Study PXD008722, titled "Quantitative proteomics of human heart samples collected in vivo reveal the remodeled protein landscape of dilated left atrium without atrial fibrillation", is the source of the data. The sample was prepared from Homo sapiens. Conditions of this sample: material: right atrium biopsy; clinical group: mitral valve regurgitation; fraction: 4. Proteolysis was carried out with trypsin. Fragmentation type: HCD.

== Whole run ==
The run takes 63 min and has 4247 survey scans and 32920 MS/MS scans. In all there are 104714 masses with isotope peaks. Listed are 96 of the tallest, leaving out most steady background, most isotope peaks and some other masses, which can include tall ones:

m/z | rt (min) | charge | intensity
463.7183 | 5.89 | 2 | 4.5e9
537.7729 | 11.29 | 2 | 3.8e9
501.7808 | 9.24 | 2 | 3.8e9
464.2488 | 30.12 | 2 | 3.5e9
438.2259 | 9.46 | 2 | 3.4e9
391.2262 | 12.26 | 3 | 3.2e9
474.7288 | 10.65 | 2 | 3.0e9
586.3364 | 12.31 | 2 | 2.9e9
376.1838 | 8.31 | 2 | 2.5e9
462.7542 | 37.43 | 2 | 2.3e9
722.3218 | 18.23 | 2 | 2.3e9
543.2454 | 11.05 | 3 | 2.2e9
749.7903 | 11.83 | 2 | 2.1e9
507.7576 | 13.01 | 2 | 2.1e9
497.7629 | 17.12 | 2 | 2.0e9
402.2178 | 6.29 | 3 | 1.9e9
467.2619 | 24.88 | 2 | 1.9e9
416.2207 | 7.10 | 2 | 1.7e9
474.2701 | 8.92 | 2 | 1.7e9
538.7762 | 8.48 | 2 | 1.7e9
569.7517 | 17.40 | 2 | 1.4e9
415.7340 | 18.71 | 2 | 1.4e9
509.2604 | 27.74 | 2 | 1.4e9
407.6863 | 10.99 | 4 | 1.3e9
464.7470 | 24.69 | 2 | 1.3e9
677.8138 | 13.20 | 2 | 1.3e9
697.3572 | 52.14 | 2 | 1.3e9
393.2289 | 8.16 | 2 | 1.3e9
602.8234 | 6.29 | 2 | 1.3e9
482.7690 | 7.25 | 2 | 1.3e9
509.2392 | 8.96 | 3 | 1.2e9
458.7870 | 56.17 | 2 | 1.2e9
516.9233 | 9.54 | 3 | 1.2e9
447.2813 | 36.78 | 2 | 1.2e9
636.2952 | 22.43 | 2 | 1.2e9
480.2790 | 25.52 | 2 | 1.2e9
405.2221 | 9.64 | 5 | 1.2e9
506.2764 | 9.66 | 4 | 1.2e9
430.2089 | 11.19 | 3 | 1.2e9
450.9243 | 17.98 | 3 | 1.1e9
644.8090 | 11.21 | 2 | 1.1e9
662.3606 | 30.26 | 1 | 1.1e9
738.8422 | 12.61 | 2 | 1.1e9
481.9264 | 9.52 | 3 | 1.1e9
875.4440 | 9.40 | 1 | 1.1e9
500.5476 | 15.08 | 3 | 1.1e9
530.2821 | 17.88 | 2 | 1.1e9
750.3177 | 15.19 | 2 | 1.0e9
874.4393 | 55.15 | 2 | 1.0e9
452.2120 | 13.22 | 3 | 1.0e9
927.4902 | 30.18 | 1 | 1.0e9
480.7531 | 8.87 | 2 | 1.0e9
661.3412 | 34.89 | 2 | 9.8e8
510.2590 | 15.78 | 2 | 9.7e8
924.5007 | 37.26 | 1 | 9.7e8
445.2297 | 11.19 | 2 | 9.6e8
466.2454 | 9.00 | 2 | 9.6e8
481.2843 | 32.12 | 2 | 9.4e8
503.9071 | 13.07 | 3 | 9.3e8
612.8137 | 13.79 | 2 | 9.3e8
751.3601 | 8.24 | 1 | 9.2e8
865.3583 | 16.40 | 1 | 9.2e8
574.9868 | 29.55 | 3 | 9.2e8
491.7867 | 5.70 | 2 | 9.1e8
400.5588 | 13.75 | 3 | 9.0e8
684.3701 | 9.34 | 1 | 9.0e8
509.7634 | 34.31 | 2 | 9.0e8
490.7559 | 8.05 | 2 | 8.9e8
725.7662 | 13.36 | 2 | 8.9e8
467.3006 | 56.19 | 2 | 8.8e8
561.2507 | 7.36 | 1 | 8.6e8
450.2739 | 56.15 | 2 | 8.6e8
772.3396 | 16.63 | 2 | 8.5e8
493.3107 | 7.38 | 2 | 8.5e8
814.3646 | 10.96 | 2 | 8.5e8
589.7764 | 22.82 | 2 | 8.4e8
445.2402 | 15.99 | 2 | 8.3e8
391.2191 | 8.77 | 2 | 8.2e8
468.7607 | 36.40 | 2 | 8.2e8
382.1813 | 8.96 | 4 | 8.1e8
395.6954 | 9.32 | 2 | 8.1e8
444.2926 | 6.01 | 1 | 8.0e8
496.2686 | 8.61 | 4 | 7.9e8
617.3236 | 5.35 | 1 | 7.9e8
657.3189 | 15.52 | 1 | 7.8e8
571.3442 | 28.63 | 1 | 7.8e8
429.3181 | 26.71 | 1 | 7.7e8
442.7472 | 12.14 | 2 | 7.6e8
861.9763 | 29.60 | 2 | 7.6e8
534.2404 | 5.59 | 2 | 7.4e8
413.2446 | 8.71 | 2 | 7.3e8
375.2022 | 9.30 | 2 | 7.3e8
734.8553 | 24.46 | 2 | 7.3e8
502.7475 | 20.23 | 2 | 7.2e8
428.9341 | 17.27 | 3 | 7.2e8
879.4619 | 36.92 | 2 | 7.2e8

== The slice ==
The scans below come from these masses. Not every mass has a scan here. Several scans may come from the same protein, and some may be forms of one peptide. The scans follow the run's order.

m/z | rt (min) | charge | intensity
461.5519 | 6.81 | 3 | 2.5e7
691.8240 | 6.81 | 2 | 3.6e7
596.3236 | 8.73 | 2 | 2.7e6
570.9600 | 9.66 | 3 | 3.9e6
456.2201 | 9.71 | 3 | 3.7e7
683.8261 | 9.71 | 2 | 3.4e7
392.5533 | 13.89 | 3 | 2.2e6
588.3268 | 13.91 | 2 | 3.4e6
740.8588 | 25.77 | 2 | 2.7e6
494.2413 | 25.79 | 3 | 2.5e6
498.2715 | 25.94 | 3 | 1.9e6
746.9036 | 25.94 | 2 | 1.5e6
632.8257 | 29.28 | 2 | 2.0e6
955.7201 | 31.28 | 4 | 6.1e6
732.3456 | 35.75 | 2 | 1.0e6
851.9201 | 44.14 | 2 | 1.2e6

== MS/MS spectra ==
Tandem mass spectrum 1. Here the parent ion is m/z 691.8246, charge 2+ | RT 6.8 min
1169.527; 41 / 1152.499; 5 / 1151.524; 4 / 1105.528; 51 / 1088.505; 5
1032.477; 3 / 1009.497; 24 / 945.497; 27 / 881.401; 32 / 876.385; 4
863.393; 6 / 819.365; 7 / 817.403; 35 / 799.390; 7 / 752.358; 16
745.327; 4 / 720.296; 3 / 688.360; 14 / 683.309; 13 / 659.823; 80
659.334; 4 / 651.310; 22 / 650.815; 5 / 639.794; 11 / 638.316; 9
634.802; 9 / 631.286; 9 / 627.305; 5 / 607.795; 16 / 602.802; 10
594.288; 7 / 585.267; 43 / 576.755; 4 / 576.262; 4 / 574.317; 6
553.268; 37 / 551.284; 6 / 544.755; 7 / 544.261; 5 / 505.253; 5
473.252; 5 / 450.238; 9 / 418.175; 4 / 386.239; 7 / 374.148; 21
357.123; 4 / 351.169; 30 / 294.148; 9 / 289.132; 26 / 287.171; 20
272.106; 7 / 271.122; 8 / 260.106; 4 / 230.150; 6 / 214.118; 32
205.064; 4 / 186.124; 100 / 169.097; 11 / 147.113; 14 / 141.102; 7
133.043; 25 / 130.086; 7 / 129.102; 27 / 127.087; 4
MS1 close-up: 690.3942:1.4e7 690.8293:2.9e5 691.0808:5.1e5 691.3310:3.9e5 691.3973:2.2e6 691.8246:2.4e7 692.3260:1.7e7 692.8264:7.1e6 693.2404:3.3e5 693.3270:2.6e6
Top hit: NVC[Carbamidomethyl]KENSTVGM[Oxidation]K (prob. 0.99)
Protein: Inactive ADP-ribosyltransferase ARH2 (ADPRHL1, Q8NDY3)
Peak identities: y1 at 147.113 | y2 at 294.148 | y3 at 351.169 | y4 at 450.238 | y5 at 551.284 | y6 at 638.316 | y7 at 752.358 | y8 at 881.401 | y9 at 1009.497 | y9++ at 505.253 | y10 at 1169.527 | y10++ at 585.267 | y11++ at 634.802 | b2 at 214.118 | b3 at 374.148 | b5 at 631.286 | b6 at 745.327 | b9 at 1032.477 | y1-H2O at 129.102 | y1-NH3 at 130.086 | y2-CH4SO at 230.150 | y3-CH4SO at 287.171 | y4-CH4SO at 386.239 | y6-CH4SO at 574.317 | y7-CH4SO at 688.360 | y8-CH4SO at 817.403 | y8-H2O at 863.393 | y9-CH4SO at 945.497 | y9-CH4SO++ at 473.252 | y10-CH4SO at 1105.528 | y10-H2O at 1151.524 | y10-NH3 at 1152.499 | y10-CH4SO++ at 553.268 | y10-H2O++ at 576.262 | y10-NH3++ at 576.755 | y11-CH4SO++ at 602.802 | b3-NH3 at 357.123 | a2 at 186.124 | p-CH4SO++ at 659.823 | p-NH3++ at 683.309 | internal-GM[Oxidation] at 205.064 | internal-VC[Carbamidomethyl] at 260.106 | internal-C[Carbamidomethyl]K at 289.132 | internal-C[Carbamidomethyl]KE at 418.175 | imm(C(cam)) at 133.043

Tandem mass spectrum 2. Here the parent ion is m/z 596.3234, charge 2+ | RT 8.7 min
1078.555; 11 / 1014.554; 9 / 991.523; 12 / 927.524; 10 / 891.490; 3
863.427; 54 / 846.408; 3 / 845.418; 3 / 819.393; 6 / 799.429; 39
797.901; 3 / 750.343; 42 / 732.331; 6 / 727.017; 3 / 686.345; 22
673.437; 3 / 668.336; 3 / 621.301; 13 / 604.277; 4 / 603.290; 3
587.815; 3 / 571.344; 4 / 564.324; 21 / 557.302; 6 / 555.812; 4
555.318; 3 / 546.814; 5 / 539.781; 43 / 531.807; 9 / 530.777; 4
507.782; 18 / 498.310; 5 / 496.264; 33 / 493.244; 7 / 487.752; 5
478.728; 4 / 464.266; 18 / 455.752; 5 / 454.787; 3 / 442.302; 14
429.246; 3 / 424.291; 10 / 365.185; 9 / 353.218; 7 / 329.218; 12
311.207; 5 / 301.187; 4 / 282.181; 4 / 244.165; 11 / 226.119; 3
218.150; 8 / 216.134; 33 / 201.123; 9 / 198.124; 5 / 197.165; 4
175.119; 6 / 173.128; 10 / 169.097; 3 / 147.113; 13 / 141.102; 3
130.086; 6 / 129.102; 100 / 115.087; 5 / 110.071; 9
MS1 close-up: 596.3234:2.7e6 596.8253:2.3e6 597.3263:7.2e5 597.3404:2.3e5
Top hit: ISKLEQQM[Oxidation]AK (prob. 0.99)
Protein: Coronin-1C (CORO1C, Q9ULV4)
Peak identities: y1 at 147.113 | y2 at 218.150 | y3 at 365.185 | y4 at 493.244 | y5 at 621.301 | y6 at 750.343 | y7 at 863.427 | y8 at 991.523 | y8++ at 496.264 | y9 at 1078.555 | y9++ at 539.781 | b2 at 201.123 | b3 at 329.218 | b4 at 442.302 | b5 at 571.344 | b8++ at 487.752 | y1-H2O at 129.102 | y1-NH3 at 130.086 | y3-CH4SO at 301.187 | y4-CH4SO at 429.246 | y5-CH4SO at 557.302 | y5-NH3 at 604.277 | y6-CH4SO at 686.345 | y6-H2O at 732.331 | y7-CH4SO at 799.429 | y7-H2O at 845.418 | y7-NH3 at 846.408 | y8-CH4SO at 927.524 | y8-CH4SO++ at 464.266 | y9-CH4SO at 1014.554 | y9-CH4SO++ at 507.782 | y9-H2O++ at 530.777 | b3-H2O at 311.207 | b4-H2O at 424.291 | a2 at 173.128 | p-CH4SO++ at 564.324 | p-NH3++ at 587.815 | internal-SK-H2O at 198.124 | internal-SK at 216.134

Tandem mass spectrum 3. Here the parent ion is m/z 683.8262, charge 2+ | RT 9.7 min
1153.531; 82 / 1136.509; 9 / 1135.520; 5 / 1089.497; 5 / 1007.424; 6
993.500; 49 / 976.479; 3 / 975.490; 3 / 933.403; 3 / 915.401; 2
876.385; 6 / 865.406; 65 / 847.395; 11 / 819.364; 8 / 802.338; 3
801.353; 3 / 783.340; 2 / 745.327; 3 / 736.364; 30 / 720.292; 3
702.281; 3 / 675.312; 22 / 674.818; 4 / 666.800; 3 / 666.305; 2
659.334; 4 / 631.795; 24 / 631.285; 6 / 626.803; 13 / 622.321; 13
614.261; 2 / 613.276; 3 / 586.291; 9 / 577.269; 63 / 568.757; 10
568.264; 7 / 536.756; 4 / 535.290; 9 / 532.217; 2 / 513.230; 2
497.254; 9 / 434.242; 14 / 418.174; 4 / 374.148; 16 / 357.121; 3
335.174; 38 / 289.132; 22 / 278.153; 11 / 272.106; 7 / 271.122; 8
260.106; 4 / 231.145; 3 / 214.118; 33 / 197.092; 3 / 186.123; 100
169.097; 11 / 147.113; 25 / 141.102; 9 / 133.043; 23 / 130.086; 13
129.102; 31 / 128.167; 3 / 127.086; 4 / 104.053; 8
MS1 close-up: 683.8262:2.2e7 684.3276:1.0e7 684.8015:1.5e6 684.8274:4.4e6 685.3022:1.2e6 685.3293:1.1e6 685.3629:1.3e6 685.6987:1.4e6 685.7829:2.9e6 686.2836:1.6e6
Relative to scan 1, this peptide measures about 16.00 Da lighter. The peaks in common include scan 1's b2, b3, b5, b6 and y1. Shifted by that mass: scan 1's y2 to 278.153, y3 to 335.174, y4 to 434.242, y5 to 535.290, y6 to 622.321.
Top hit: NVC[Carbamidomethyl]KENSTVGMK (prob. 0.99)
Protein: Inactive ADP-ribosyltransferase ARH2 (ADPRHL1, Q8NDY3)
Peak identities: y1 at 147.113 | y2 at 278.153 | y3 at 335.174 | y4 at 434.242 | y5 at 535.290 | y6 at 622.321 | y7 at 736.364 | y8 at 865.406 | y9 at 993.500 | y9++ at 497.254 | y10 at 1153.531 | y10++ at 577.269 | y11++ at 626.803 | b2 at 214.118 | b3 at 374.148 | b5 at 631.285 | b6 at 745.327 | b8 at 933.403 | b10 at 1089.497 | y1-H2O at 129.102 | y1-NH3 at 130.086 | y8-H2O at 847.395 | y9-H2O at 975.490 | y9-NH3 at 976.479 | y10-H2O at 1135.520 | y10-NH3 at 1136.509 | y10-H2O++ at 568.264 | y10-NH3++ at 568.757 | b2-NH3 at 197.092 | b3-NH3 at 357.121 | b5-H2O at 613.276 | b5-NH3 at 614.261 | b8-H2O at 915.401 | a2 at 186.123 | p-H2O++ at 674.818 | p-NH3++ at 675.312 | internal-VC[Carbamidomethyl] at 260.106 | internal-C[Carbamidomethyl]K at 289.132 | internal-C[Carbamidomethyl]KE at 418.174 | internal-C[Carbamidomethyl]KEN at 532.217 | imm(M) at 104.053 | imm(C(cam)) at 133.043

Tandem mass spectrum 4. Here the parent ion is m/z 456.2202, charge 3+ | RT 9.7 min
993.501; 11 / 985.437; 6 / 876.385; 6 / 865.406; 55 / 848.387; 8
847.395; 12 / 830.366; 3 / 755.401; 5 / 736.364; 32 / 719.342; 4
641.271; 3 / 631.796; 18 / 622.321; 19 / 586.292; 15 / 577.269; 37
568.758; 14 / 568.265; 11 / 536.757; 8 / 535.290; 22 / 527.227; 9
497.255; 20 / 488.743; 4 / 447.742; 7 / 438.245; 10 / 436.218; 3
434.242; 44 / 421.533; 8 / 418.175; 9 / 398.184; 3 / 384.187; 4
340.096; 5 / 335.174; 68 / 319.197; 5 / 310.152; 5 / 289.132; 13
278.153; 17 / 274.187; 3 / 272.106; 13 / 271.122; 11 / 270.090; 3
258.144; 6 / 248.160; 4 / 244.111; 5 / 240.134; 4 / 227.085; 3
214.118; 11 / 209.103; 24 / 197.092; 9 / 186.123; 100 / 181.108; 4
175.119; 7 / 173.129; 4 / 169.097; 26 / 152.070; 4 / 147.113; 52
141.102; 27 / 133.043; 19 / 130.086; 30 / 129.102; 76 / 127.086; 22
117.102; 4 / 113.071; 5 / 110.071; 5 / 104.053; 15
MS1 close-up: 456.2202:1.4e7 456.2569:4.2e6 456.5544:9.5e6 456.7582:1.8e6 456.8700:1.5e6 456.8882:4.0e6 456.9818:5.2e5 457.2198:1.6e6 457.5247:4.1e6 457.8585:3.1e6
The same neutral mass as scan 3, at another charge and at about the same time. Shared peaks include scan 3's y4, y5, y6, y7, y8, y9, y9++ and y10++.
Top hit: NVC[Carbamidomethyl]KENSTVGMK (prob. 0.99)
Protein: Inactive ADP-ribosyltransferase ARH2 (ADPRHL1, Q8NDY3)
Peak identities: y1 at 147.113 | y2 at 278.153 | y3 at 335.174 | y4 at 434.242 | y5 at 535.290 | y6 at 622.321 | y7 at 736.364 | y8 at 865.406 | y9 at 993.501 | y9++ at 497.255 | y10++ at 577.269 | b2 at 214.118 | y1-H2O at 129.102 | y1-NH3 at 130.086 | y7-NH3 at 719.342 | y8-H2O at 847.395 | y8-NH3 at 848.387 | y9-NH3++ at 488.743 | y10-H2O++ at 568.265 | y10-NH3++ at 568.758 | b2-NH3 at 197.092 | a2 at 186.123 | internal-KE-H2O at 240.134 | internal-KE at 258.144 | internal-C[Carbamidomethyl]K at 289.132 | internal-C[Carbamidomethyl]KE at 418.175 | imm(M) at 104.053 | imm(C(cam)) at 133.043

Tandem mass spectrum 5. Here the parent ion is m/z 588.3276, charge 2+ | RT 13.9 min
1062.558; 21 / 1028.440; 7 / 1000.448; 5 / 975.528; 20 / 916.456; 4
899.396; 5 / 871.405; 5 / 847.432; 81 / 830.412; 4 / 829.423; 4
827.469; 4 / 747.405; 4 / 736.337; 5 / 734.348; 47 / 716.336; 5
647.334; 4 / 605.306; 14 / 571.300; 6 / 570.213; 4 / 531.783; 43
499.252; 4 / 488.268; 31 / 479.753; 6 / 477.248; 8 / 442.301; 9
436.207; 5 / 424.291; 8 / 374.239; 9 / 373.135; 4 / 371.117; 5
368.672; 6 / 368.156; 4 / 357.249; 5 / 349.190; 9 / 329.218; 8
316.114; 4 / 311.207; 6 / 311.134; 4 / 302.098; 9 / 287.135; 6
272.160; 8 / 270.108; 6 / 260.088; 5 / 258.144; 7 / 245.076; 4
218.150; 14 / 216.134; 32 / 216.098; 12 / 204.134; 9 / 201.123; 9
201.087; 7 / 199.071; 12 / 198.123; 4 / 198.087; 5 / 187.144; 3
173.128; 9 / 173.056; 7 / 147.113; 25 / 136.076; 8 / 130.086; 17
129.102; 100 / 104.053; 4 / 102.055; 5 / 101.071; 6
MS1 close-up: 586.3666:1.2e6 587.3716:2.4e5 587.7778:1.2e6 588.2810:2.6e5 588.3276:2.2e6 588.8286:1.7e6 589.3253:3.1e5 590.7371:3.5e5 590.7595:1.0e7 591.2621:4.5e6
Against scan 2, the neutral mass is about 15.99 Da lighter. Recurring here: scan 2's b2, b3, b4, y1 and y2. Moved by the same mass, divided by the ion's charge: scan 2's b8++ to 479.753, y3 to 349.190, y4 to 477.248, y5 to 605.306, y6 to 734.348.
Top hit: ISKLEQQMAK (prob. 0.99)
Protein: Coronin-1C (CORO1C, Q9ULV4)
Peak identities: y1 at 147.113 | y2 at 218.150 | y3 at 349.190 | y4 at 477.248 | y5 at 605.306 | y6 at 734.348 | y7 at 847.432 | y8 at 975.528 | y8++ at 488.268 | y9 at 1062.558 | y9++ at 531.783 | b2 at 201.123 | b3 at 329.218 | b4 at 442.301 | b8++ at 479.753 | y1-H2O at 129.102 | y1-NH3 at 130.086 | y6-H2O at 716.336 | y7-H2O at 829.423 | y7-NH3 at 830.412 | b3-H2O at 311.207 | b4-H2O at 424.291 | a2 at 173.128 | internal-SK-H2O at 198.123 | internal-SK at 216.134 | internal-LEQQ at 499.252 | imm(Q) at 101.071 | imm(E) at 102.055 | imm(M) at 104.053

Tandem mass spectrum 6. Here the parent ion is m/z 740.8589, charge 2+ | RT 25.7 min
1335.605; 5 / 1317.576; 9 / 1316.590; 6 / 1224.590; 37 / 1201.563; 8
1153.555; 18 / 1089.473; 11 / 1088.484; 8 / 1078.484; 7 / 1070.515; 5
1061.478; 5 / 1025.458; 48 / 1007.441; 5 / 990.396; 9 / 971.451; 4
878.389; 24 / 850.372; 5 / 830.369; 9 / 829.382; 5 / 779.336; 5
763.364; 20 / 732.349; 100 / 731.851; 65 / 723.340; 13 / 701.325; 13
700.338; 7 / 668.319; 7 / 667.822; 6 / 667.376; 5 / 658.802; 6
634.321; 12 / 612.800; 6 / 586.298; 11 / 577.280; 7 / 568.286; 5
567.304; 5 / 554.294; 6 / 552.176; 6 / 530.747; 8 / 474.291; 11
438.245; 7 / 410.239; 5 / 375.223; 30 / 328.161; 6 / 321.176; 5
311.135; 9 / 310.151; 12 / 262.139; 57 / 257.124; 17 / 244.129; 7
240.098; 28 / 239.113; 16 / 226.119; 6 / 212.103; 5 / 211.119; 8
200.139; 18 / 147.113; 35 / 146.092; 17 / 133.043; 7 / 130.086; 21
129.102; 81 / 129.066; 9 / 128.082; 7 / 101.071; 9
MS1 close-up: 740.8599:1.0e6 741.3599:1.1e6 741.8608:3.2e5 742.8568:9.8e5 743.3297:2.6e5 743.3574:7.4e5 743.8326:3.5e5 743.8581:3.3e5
Top hit: QQAKFDEC[Carbamidomethyl]VLDK (prob. 0.99)
Protein: NADH dehydrogenase [ubiquinone] 1 alpha subcomplex subunit 8 (NDUFA8, P51970)
Peak identities: y1 at 147.113 | y2 at 262.139 | y3 at 375.223 | y4 at 474.291 | y5 at 634.321 | y6 at 763.364 | y7 at 878.389 | y8 at 1025.458 | y9 at 1153.555 | y9++ at 577.280 | y10 at 1224.590 | y10++ at 612.800 | b2 at 257.124 | b3 at 328.161 | y1-H2O at 129.102 | y1-NH3 at 130.086 | y2-H2O at 244.129 | y11-H2O++ at 667.822 | y11-NH3++ at 668.319 | b2-H2O at 239.113 | b2-NH3 at 240.098 | b3-H2O at 310.151 | b3-NH3 at 311.135 | b4-H2O at 438.245 | b5-NH3 at 586.298 | b6-H2O at 700.338 | b6-NH3 at 701.325 | b7-H2O at 829.382 | b7-NH3 at 830.369 | b8-NH3 at 990.396 | b9-H2O at 1088.484 | b9-NH3 at 1089.473 | b10-H2O at 1201.563 | b11-H2O at 1316.590 | b11-NH3 at 1317.576 | b11-H2O++ at 658.802 | a1 at 101.071 | p-H2O++ at 731.851 | p-NH3++ at 732.349 | internal-AK at 200.139 | internal-FDEC[Carbamidomethyl] at 552.176 | imm(C(cam)) at 133.043

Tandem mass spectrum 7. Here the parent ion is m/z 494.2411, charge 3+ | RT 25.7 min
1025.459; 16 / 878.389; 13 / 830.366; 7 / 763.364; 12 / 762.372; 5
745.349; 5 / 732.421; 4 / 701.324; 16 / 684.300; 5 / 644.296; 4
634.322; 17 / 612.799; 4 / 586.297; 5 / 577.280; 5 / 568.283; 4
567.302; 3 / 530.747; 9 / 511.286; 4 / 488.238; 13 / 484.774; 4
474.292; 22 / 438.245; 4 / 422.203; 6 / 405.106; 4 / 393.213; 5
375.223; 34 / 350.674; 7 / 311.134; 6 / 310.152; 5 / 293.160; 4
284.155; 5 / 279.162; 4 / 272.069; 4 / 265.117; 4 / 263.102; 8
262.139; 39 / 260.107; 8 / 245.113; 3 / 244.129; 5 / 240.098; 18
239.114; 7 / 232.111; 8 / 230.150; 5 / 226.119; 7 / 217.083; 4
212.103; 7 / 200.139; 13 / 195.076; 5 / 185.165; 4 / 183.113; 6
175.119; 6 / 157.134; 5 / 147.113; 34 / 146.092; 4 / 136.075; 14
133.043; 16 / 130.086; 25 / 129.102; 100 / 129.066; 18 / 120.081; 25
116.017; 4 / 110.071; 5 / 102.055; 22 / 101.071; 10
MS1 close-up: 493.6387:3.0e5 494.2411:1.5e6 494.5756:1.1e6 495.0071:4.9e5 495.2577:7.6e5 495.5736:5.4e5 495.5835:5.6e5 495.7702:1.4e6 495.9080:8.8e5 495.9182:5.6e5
Same neutral mass as scan 6, in a different charge state and at about the same time. Shared peaks include scan 6's y3, y4, y5, y6, y7, y8, y9++ and y10++.
Top hit: QQAKFDEC[Carbamidomethyl]VLDK (prob. 0.99)
Protein: NADH dehydrogenase [ubiquinone] 1 alpha subcomplex subunit 8 (NDUFA8, P51970)
Peak identities: y1 at 147.113 | y2 at 262.139 | y3 at 375.223 | y4 at 474.292 | y5 at 634.322 | y6 at 763.364 | y7 at 878.389 | y8 at 1025.459 | y9++ at 577.280 | y10++ at 612.799 | y1-H2O at 129.102 | y1-NH3 at 130.086 | y2-H2O at 244.129 | y2-NH3 at 245.113 | y6-H2O at 745.349 | b2-H2O at 239.114 | b2-NH3 at 240.098 | b3-H2O at 310.152 | b3-NH3 at 311.134 | b4-H2O at 438.245 | b5-NH3 at 586.297 | b5-H2O++ at 293.160 | b6-NH3 at 701.324 | b6-H2O++ at 350.674 | b7-NH3 at 830.366 | a1 at 101.071 | p-H2O+++ at 488.238 | internal-AK at 200.139 | internal-C[Carbamidomethyl]V-CO at 232.111 | internal-C[Carbamidomethyl]V at 260.107 | internal-FD at 263.102 | internal-DEC[Carbamidomethyl] at 405.106 | imm(E) at 102.055 | imm(F) at 120.081 | imm(C(cam)) at 133.043

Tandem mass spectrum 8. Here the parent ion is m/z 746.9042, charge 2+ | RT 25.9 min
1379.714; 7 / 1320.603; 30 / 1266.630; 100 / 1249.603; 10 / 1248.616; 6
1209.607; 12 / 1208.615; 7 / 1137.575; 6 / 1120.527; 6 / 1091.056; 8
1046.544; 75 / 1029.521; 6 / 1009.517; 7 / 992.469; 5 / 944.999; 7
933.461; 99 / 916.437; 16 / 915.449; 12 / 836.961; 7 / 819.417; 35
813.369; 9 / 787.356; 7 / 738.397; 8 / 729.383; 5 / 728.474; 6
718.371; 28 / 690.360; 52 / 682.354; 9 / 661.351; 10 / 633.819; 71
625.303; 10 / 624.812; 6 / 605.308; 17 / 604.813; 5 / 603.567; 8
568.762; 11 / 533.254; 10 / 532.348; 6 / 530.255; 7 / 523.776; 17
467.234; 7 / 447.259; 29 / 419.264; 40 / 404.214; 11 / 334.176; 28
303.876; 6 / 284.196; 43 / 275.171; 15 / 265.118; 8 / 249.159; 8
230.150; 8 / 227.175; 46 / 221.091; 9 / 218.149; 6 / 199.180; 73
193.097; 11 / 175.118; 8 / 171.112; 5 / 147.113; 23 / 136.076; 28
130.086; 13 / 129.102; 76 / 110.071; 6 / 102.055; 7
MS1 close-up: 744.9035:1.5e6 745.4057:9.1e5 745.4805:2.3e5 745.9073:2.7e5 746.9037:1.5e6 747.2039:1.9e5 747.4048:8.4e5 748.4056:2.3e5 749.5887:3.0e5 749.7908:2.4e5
Top hit: ILGYINTGKQ[Deamidated]EGAK (prob. 0.99)
Protein: Aldehyde dehydrogenase, mitochondrial (ALDH2, P05091)
Peak identities: y1 at 147.113 | y2 at 218.149 | y3 at 275.171 | y4 at 404.214 | y5 at 533.254 | y6 at 661.351 | y7 at 718.371 | y8 at 819.417 | y9 at 933.461 | y9++ at 467.234 | y10 at 1046.544 | y10++ at 523.776 | y11 at 1209.607 | y11++ at 605.308 | y12 at 1266.630 | y12++ at 633.819 | y13 at 1379.714 | y13++ at 690.360 | b2 at 227.175 | b3 at 284.196 | b4 at 447.259 | y1-H2O at 129.102 | y1-NH3 at 130.086 | y9-H2O at 915.449 | y9-NH3 at 916.437 | y10-NH3 at 1029.521 | y12-H2O at 1248.616 | y12-NH3 at 1249.603 | y12-H2O++ at 624.812 | y12-NH3++ at 625.303 | a2 at 199.180 | a4 at 419.264 | internal-LG at 171.112 | internal-GY-CO at 193.097 | internal-GY at 221.091 | internal-LGY at 334.176 | imm(E) at 102.055 | imm(Y) at 136.076

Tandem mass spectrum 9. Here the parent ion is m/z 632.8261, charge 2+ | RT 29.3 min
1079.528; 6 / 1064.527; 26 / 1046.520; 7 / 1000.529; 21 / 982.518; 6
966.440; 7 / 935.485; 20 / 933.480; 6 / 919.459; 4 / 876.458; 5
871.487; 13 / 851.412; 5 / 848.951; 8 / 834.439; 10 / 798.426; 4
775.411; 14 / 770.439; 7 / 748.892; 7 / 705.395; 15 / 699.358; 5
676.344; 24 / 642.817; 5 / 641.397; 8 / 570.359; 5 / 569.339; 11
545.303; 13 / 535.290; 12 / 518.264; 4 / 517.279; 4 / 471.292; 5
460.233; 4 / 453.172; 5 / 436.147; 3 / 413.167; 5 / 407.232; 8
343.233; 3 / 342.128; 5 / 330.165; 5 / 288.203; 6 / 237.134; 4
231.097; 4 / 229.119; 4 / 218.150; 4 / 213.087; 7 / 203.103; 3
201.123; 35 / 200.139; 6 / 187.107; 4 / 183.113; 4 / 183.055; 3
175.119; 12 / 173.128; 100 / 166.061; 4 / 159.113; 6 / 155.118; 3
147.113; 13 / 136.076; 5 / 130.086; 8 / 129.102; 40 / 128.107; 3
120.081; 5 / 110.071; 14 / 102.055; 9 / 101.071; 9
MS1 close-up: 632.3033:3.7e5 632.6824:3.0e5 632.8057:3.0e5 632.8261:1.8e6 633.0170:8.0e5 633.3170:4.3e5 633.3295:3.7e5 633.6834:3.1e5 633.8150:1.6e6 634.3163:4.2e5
Top hit: TVETEAVQM[Oxidation]LK (prob. 0.99)
Protein: Serine/threonine-protein phosphatase 2A 56 kDa regulatory subunit delta isoform (PPP2R5D, Q14738)
Peak identities: y1 at 147.113 | y3 at 407.232 | y4 at 535.290 | y6 at 705.395 | y7 at 834.439 | y8 at 935.485 | y9 at 1064.527 | b2 at 201.123 | b3 at 330.165 | y1-H2O at 129.102 | y1-NH3 at 130.086 | y3-CH4SO at 343.233 | y4-CH4SO at 471.292 | y4-H2O at 517.279 | y4-NH3 at 518.264 | y5-CH4SO at 570.359 | y6-CH4SO at 641.397 | y7-CH4SO at 770.439 | y8-CH4SO at 871.487 | y9-CH4SO at 1000.529 | y9-H2O at 1046.520 | b2-H2O at 183.113 | a2 at 173.128 | internal-ET-CO at 203.103 | internal-ET-H2O at 213.087 | internal-VE at 229.119 | internal-ET at 231.097 | imm(Q) at 101.071 | imm(E) at 102.055

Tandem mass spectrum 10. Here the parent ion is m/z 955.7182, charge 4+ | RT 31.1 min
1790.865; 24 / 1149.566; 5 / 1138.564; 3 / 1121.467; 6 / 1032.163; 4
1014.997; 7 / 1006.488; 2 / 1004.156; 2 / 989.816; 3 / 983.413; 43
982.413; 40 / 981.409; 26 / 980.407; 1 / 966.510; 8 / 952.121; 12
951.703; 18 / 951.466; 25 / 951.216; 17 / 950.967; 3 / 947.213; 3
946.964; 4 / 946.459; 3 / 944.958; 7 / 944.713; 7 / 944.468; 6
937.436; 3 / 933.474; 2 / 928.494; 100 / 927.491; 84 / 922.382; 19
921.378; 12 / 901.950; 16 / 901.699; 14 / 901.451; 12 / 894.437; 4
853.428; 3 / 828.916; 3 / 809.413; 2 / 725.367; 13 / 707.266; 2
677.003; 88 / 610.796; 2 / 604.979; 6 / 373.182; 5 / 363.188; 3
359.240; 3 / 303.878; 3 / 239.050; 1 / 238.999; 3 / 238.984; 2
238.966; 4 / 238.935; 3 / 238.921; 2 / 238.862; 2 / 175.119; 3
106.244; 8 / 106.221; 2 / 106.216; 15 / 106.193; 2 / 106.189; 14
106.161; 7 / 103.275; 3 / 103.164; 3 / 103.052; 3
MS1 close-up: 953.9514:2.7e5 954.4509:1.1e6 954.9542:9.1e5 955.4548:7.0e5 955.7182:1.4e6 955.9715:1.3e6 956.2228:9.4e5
Top hit: TDRPLPENPYHSRPRPDPSPEIEGDLQPATHGSR as its M+1 isotope (prob. 0.30) / TDRPLPEN[Deamidated]PYHSRPRPDPSPEIEGDLQPATHGSR (prob. 0.10)
Protein: NADH dehydrogenase [ubiquinone] 1 alpha subcomplex subunit 8 (NDUFA8, P51970), if the peptide is right
Peak identities (first sequence): y1 at 175.119 | y7 at 725.367 | y7++ at 363.188 | y8 at 853.428 | y9 at 966.510 | y11 at 1138.564 | y17 at 1790.865 | y27+++ at 1004.156 | y31+++ at 1149.566 | y32++++ at 901.451 | b3 at 373.182 | b7 at 809.413 | b17++ at 1014.997 | b17+++ at 677.003 | b23+++ at 894.437 | b27+++ at 1032.163 | b17-NH3++ at 1006.488 | p-H2O++++ at 950.967 | p-NH3++++ at 951.216 | y32++++ isotope at 901.699 | y32++++ 2nd isotope at 901.950 | p-NH3++++ isotope at 951.466

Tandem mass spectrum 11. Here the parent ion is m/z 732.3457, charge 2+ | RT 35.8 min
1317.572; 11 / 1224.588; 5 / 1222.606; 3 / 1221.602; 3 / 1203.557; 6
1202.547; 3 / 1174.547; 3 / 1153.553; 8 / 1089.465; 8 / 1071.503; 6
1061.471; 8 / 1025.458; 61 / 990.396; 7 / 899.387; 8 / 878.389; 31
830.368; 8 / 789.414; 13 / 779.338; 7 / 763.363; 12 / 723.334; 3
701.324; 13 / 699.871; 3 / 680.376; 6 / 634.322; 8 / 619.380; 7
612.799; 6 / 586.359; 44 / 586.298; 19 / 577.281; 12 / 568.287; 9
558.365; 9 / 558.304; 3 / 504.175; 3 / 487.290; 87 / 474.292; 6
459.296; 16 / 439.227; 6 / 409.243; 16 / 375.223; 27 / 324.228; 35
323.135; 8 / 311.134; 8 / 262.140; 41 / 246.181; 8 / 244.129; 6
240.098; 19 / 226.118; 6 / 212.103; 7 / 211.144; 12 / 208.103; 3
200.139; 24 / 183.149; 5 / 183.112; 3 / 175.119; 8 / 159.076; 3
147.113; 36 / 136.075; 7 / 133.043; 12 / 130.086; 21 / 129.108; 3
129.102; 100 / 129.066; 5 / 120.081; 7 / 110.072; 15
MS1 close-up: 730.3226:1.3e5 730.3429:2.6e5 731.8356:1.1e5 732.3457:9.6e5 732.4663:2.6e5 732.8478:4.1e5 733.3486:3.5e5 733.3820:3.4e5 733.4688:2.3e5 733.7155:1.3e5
Relative to scan 7, the neutral mass is about 17.02 Da lighter. Shared peaks include that scan's y3, y4, y5, y6, y7, y8, y9++ and y10++.
Top hit: [Gln->pyro-Glu]-QQAKFDEC[Carbamidomethyl]VLDK (prob. 0.99)
Protein: NADH dehydrogenase [ubiquinone] 1 alpha subcomplex subunit 8 (NDUFA8, P51970)
Peak identities: y1 at 147.113 | y2 at 262.140 | y3 at 375.223 | y4 at 474.292 | y5 at 634.322 | y6 at 763.363 | y7 at 878.389 | y8 at 1025.458 | y9 at 1153.553 | y9++ at 577.281 | y10 at 1224.588 | y10++ at 612.799 | b2 at 240.098 | b3 at 311.134 | b4 at 439.227 | b5 at 586.298 | b6 at 701.324 | b7 at 830.368 | b8 at 990.396 | b9 at 1089.465 | b10 at 1202.547 | b11 at 1317.572 | y1-H2O at 129.102 | y1-NH3 at 130.086 | y2-H2O at 244.129 | b5-H2O at 568.287 | a2 at 212.103 | a5 at 558.304 | a9 at 1061.471 | a10 at 1174.547 | p-H2O++ at 723.334 | internal-AK at 200.139 | internal-DEC[Carbamidomethyl]V at 504.175 | imm(F) at 120.081 | imm(C(cam)) at 133.043

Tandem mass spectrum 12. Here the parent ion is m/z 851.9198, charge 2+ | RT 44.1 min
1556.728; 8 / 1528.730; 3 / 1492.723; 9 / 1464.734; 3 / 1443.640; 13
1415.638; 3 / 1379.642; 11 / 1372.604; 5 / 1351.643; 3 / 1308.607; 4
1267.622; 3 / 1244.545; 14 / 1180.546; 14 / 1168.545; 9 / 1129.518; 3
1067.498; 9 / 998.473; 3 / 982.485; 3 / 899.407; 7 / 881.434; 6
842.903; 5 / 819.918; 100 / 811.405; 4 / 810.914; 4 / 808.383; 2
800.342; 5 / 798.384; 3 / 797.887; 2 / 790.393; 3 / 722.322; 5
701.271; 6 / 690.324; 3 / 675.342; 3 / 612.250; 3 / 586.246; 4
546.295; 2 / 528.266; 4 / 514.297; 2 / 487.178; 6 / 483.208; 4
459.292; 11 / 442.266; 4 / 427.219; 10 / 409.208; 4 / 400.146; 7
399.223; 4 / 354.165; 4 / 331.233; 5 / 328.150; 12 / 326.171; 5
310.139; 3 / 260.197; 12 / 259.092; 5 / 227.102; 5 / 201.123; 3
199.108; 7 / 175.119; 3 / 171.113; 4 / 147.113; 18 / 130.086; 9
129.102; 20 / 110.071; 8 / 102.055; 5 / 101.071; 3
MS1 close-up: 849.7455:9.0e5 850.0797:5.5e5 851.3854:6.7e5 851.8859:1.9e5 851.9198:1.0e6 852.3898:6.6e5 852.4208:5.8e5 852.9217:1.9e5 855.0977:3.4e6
Top hit: [Gln->pyro-Glu]-QLEEELRTM[Oxidation]DQALK (prob. 0.99)
Protein: Isoform 2 of Tropomyosin beta chain (TPM2, P07951-2) (or a close relative)
Peak identities: y1 at 147.113 | y2 at 260.197 | y3 at 331.233 | y4 at 459.292 | y9++ at 546.295 | y11++ at 675.342 | b3 at 354.165 | b4 at 483.208 | b5 at 612.250 | b7 at 881.434 | b8 at 982.485 | b9 at 1129.518 | b10 at 1244.545 | b11 at 1372.604 | b12 at 1443.640 | b12++ at 722.322 | b13 at 1556.728 | y1-H2O at 129.102 | y1-NH3 at 130.086 | y4-NH3 at 442.266 | y9-CH4SO++ at 514.297 | b10-CH4SO at 1180.546 | b11-CH4SO at 1308.607 | b12-CH4SO at 1379.642 | b13-CH4SO at 1492.723 | a3 at 326.171 | a12 at 1415.638 | a13 at 1528.730 | p-CH4SO++ at 819.918 | imm(Q) at 101.071 | imm(E) at 102.055

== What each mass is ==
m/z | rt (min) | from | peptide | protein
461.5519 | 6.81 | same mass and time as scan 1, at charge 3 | NVC[Carbamidomethyl]KENSTVGM[Oxidation]K | ADPRHL1
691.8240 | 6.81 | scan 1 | NVC[Carbamidomethyl]KENSTVGM[Oxidation]K | ADPRHL1
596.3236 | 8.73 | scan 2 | ISKLEQQM[Oxidation]AK | CORO1C
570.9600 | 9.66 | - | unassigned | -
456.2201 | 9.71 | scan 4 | NVC[Carbamidomethyl]KENSTVGMK | ADPRHL1
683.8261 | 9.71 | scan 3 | NVC[Carbamidomethyl]KENSTVGMK | ADPRHL1
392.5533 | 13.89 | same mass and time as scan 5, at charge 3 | ISKLEQQMAK | CORO1C
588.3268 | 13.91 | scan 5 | ISKLEQQMAK | CORO1C
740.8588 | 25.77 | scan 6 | QQAKFDEC[Carbamidomethyl]VLDK | NDUFA8
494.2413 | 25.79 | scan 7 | QQAKFDEC[Carbamidomethyl]VLDK | NDUFA8
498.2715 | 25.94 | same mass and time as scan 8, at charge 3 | ILGYINTGKQ[Deamidated]EGAK | ALDH2
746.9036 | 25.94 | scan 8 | ILGYINTGKQ[Deamidated]EGAK | ALDH2
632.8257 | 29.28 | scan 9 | TVETEAVQM[Oxidation]LK | PPP2R5D
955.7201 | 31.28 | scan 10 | TDRPLPENPYHSRPRPDPSPEIEGDLQPATHGSR as its M+1 isotope (only a guess) | NDUFA8, if the peptide is right
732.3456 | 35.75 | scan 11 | [Gln->pyro-Glu]-QQAKFDEC[Carbamidomethyl]VLDK | NDUFA8
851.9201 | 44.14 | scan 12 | [Gln->pyro-Glu]-QLEEELRTM[Oxidation]DQALK | TPM2 (or a close relative)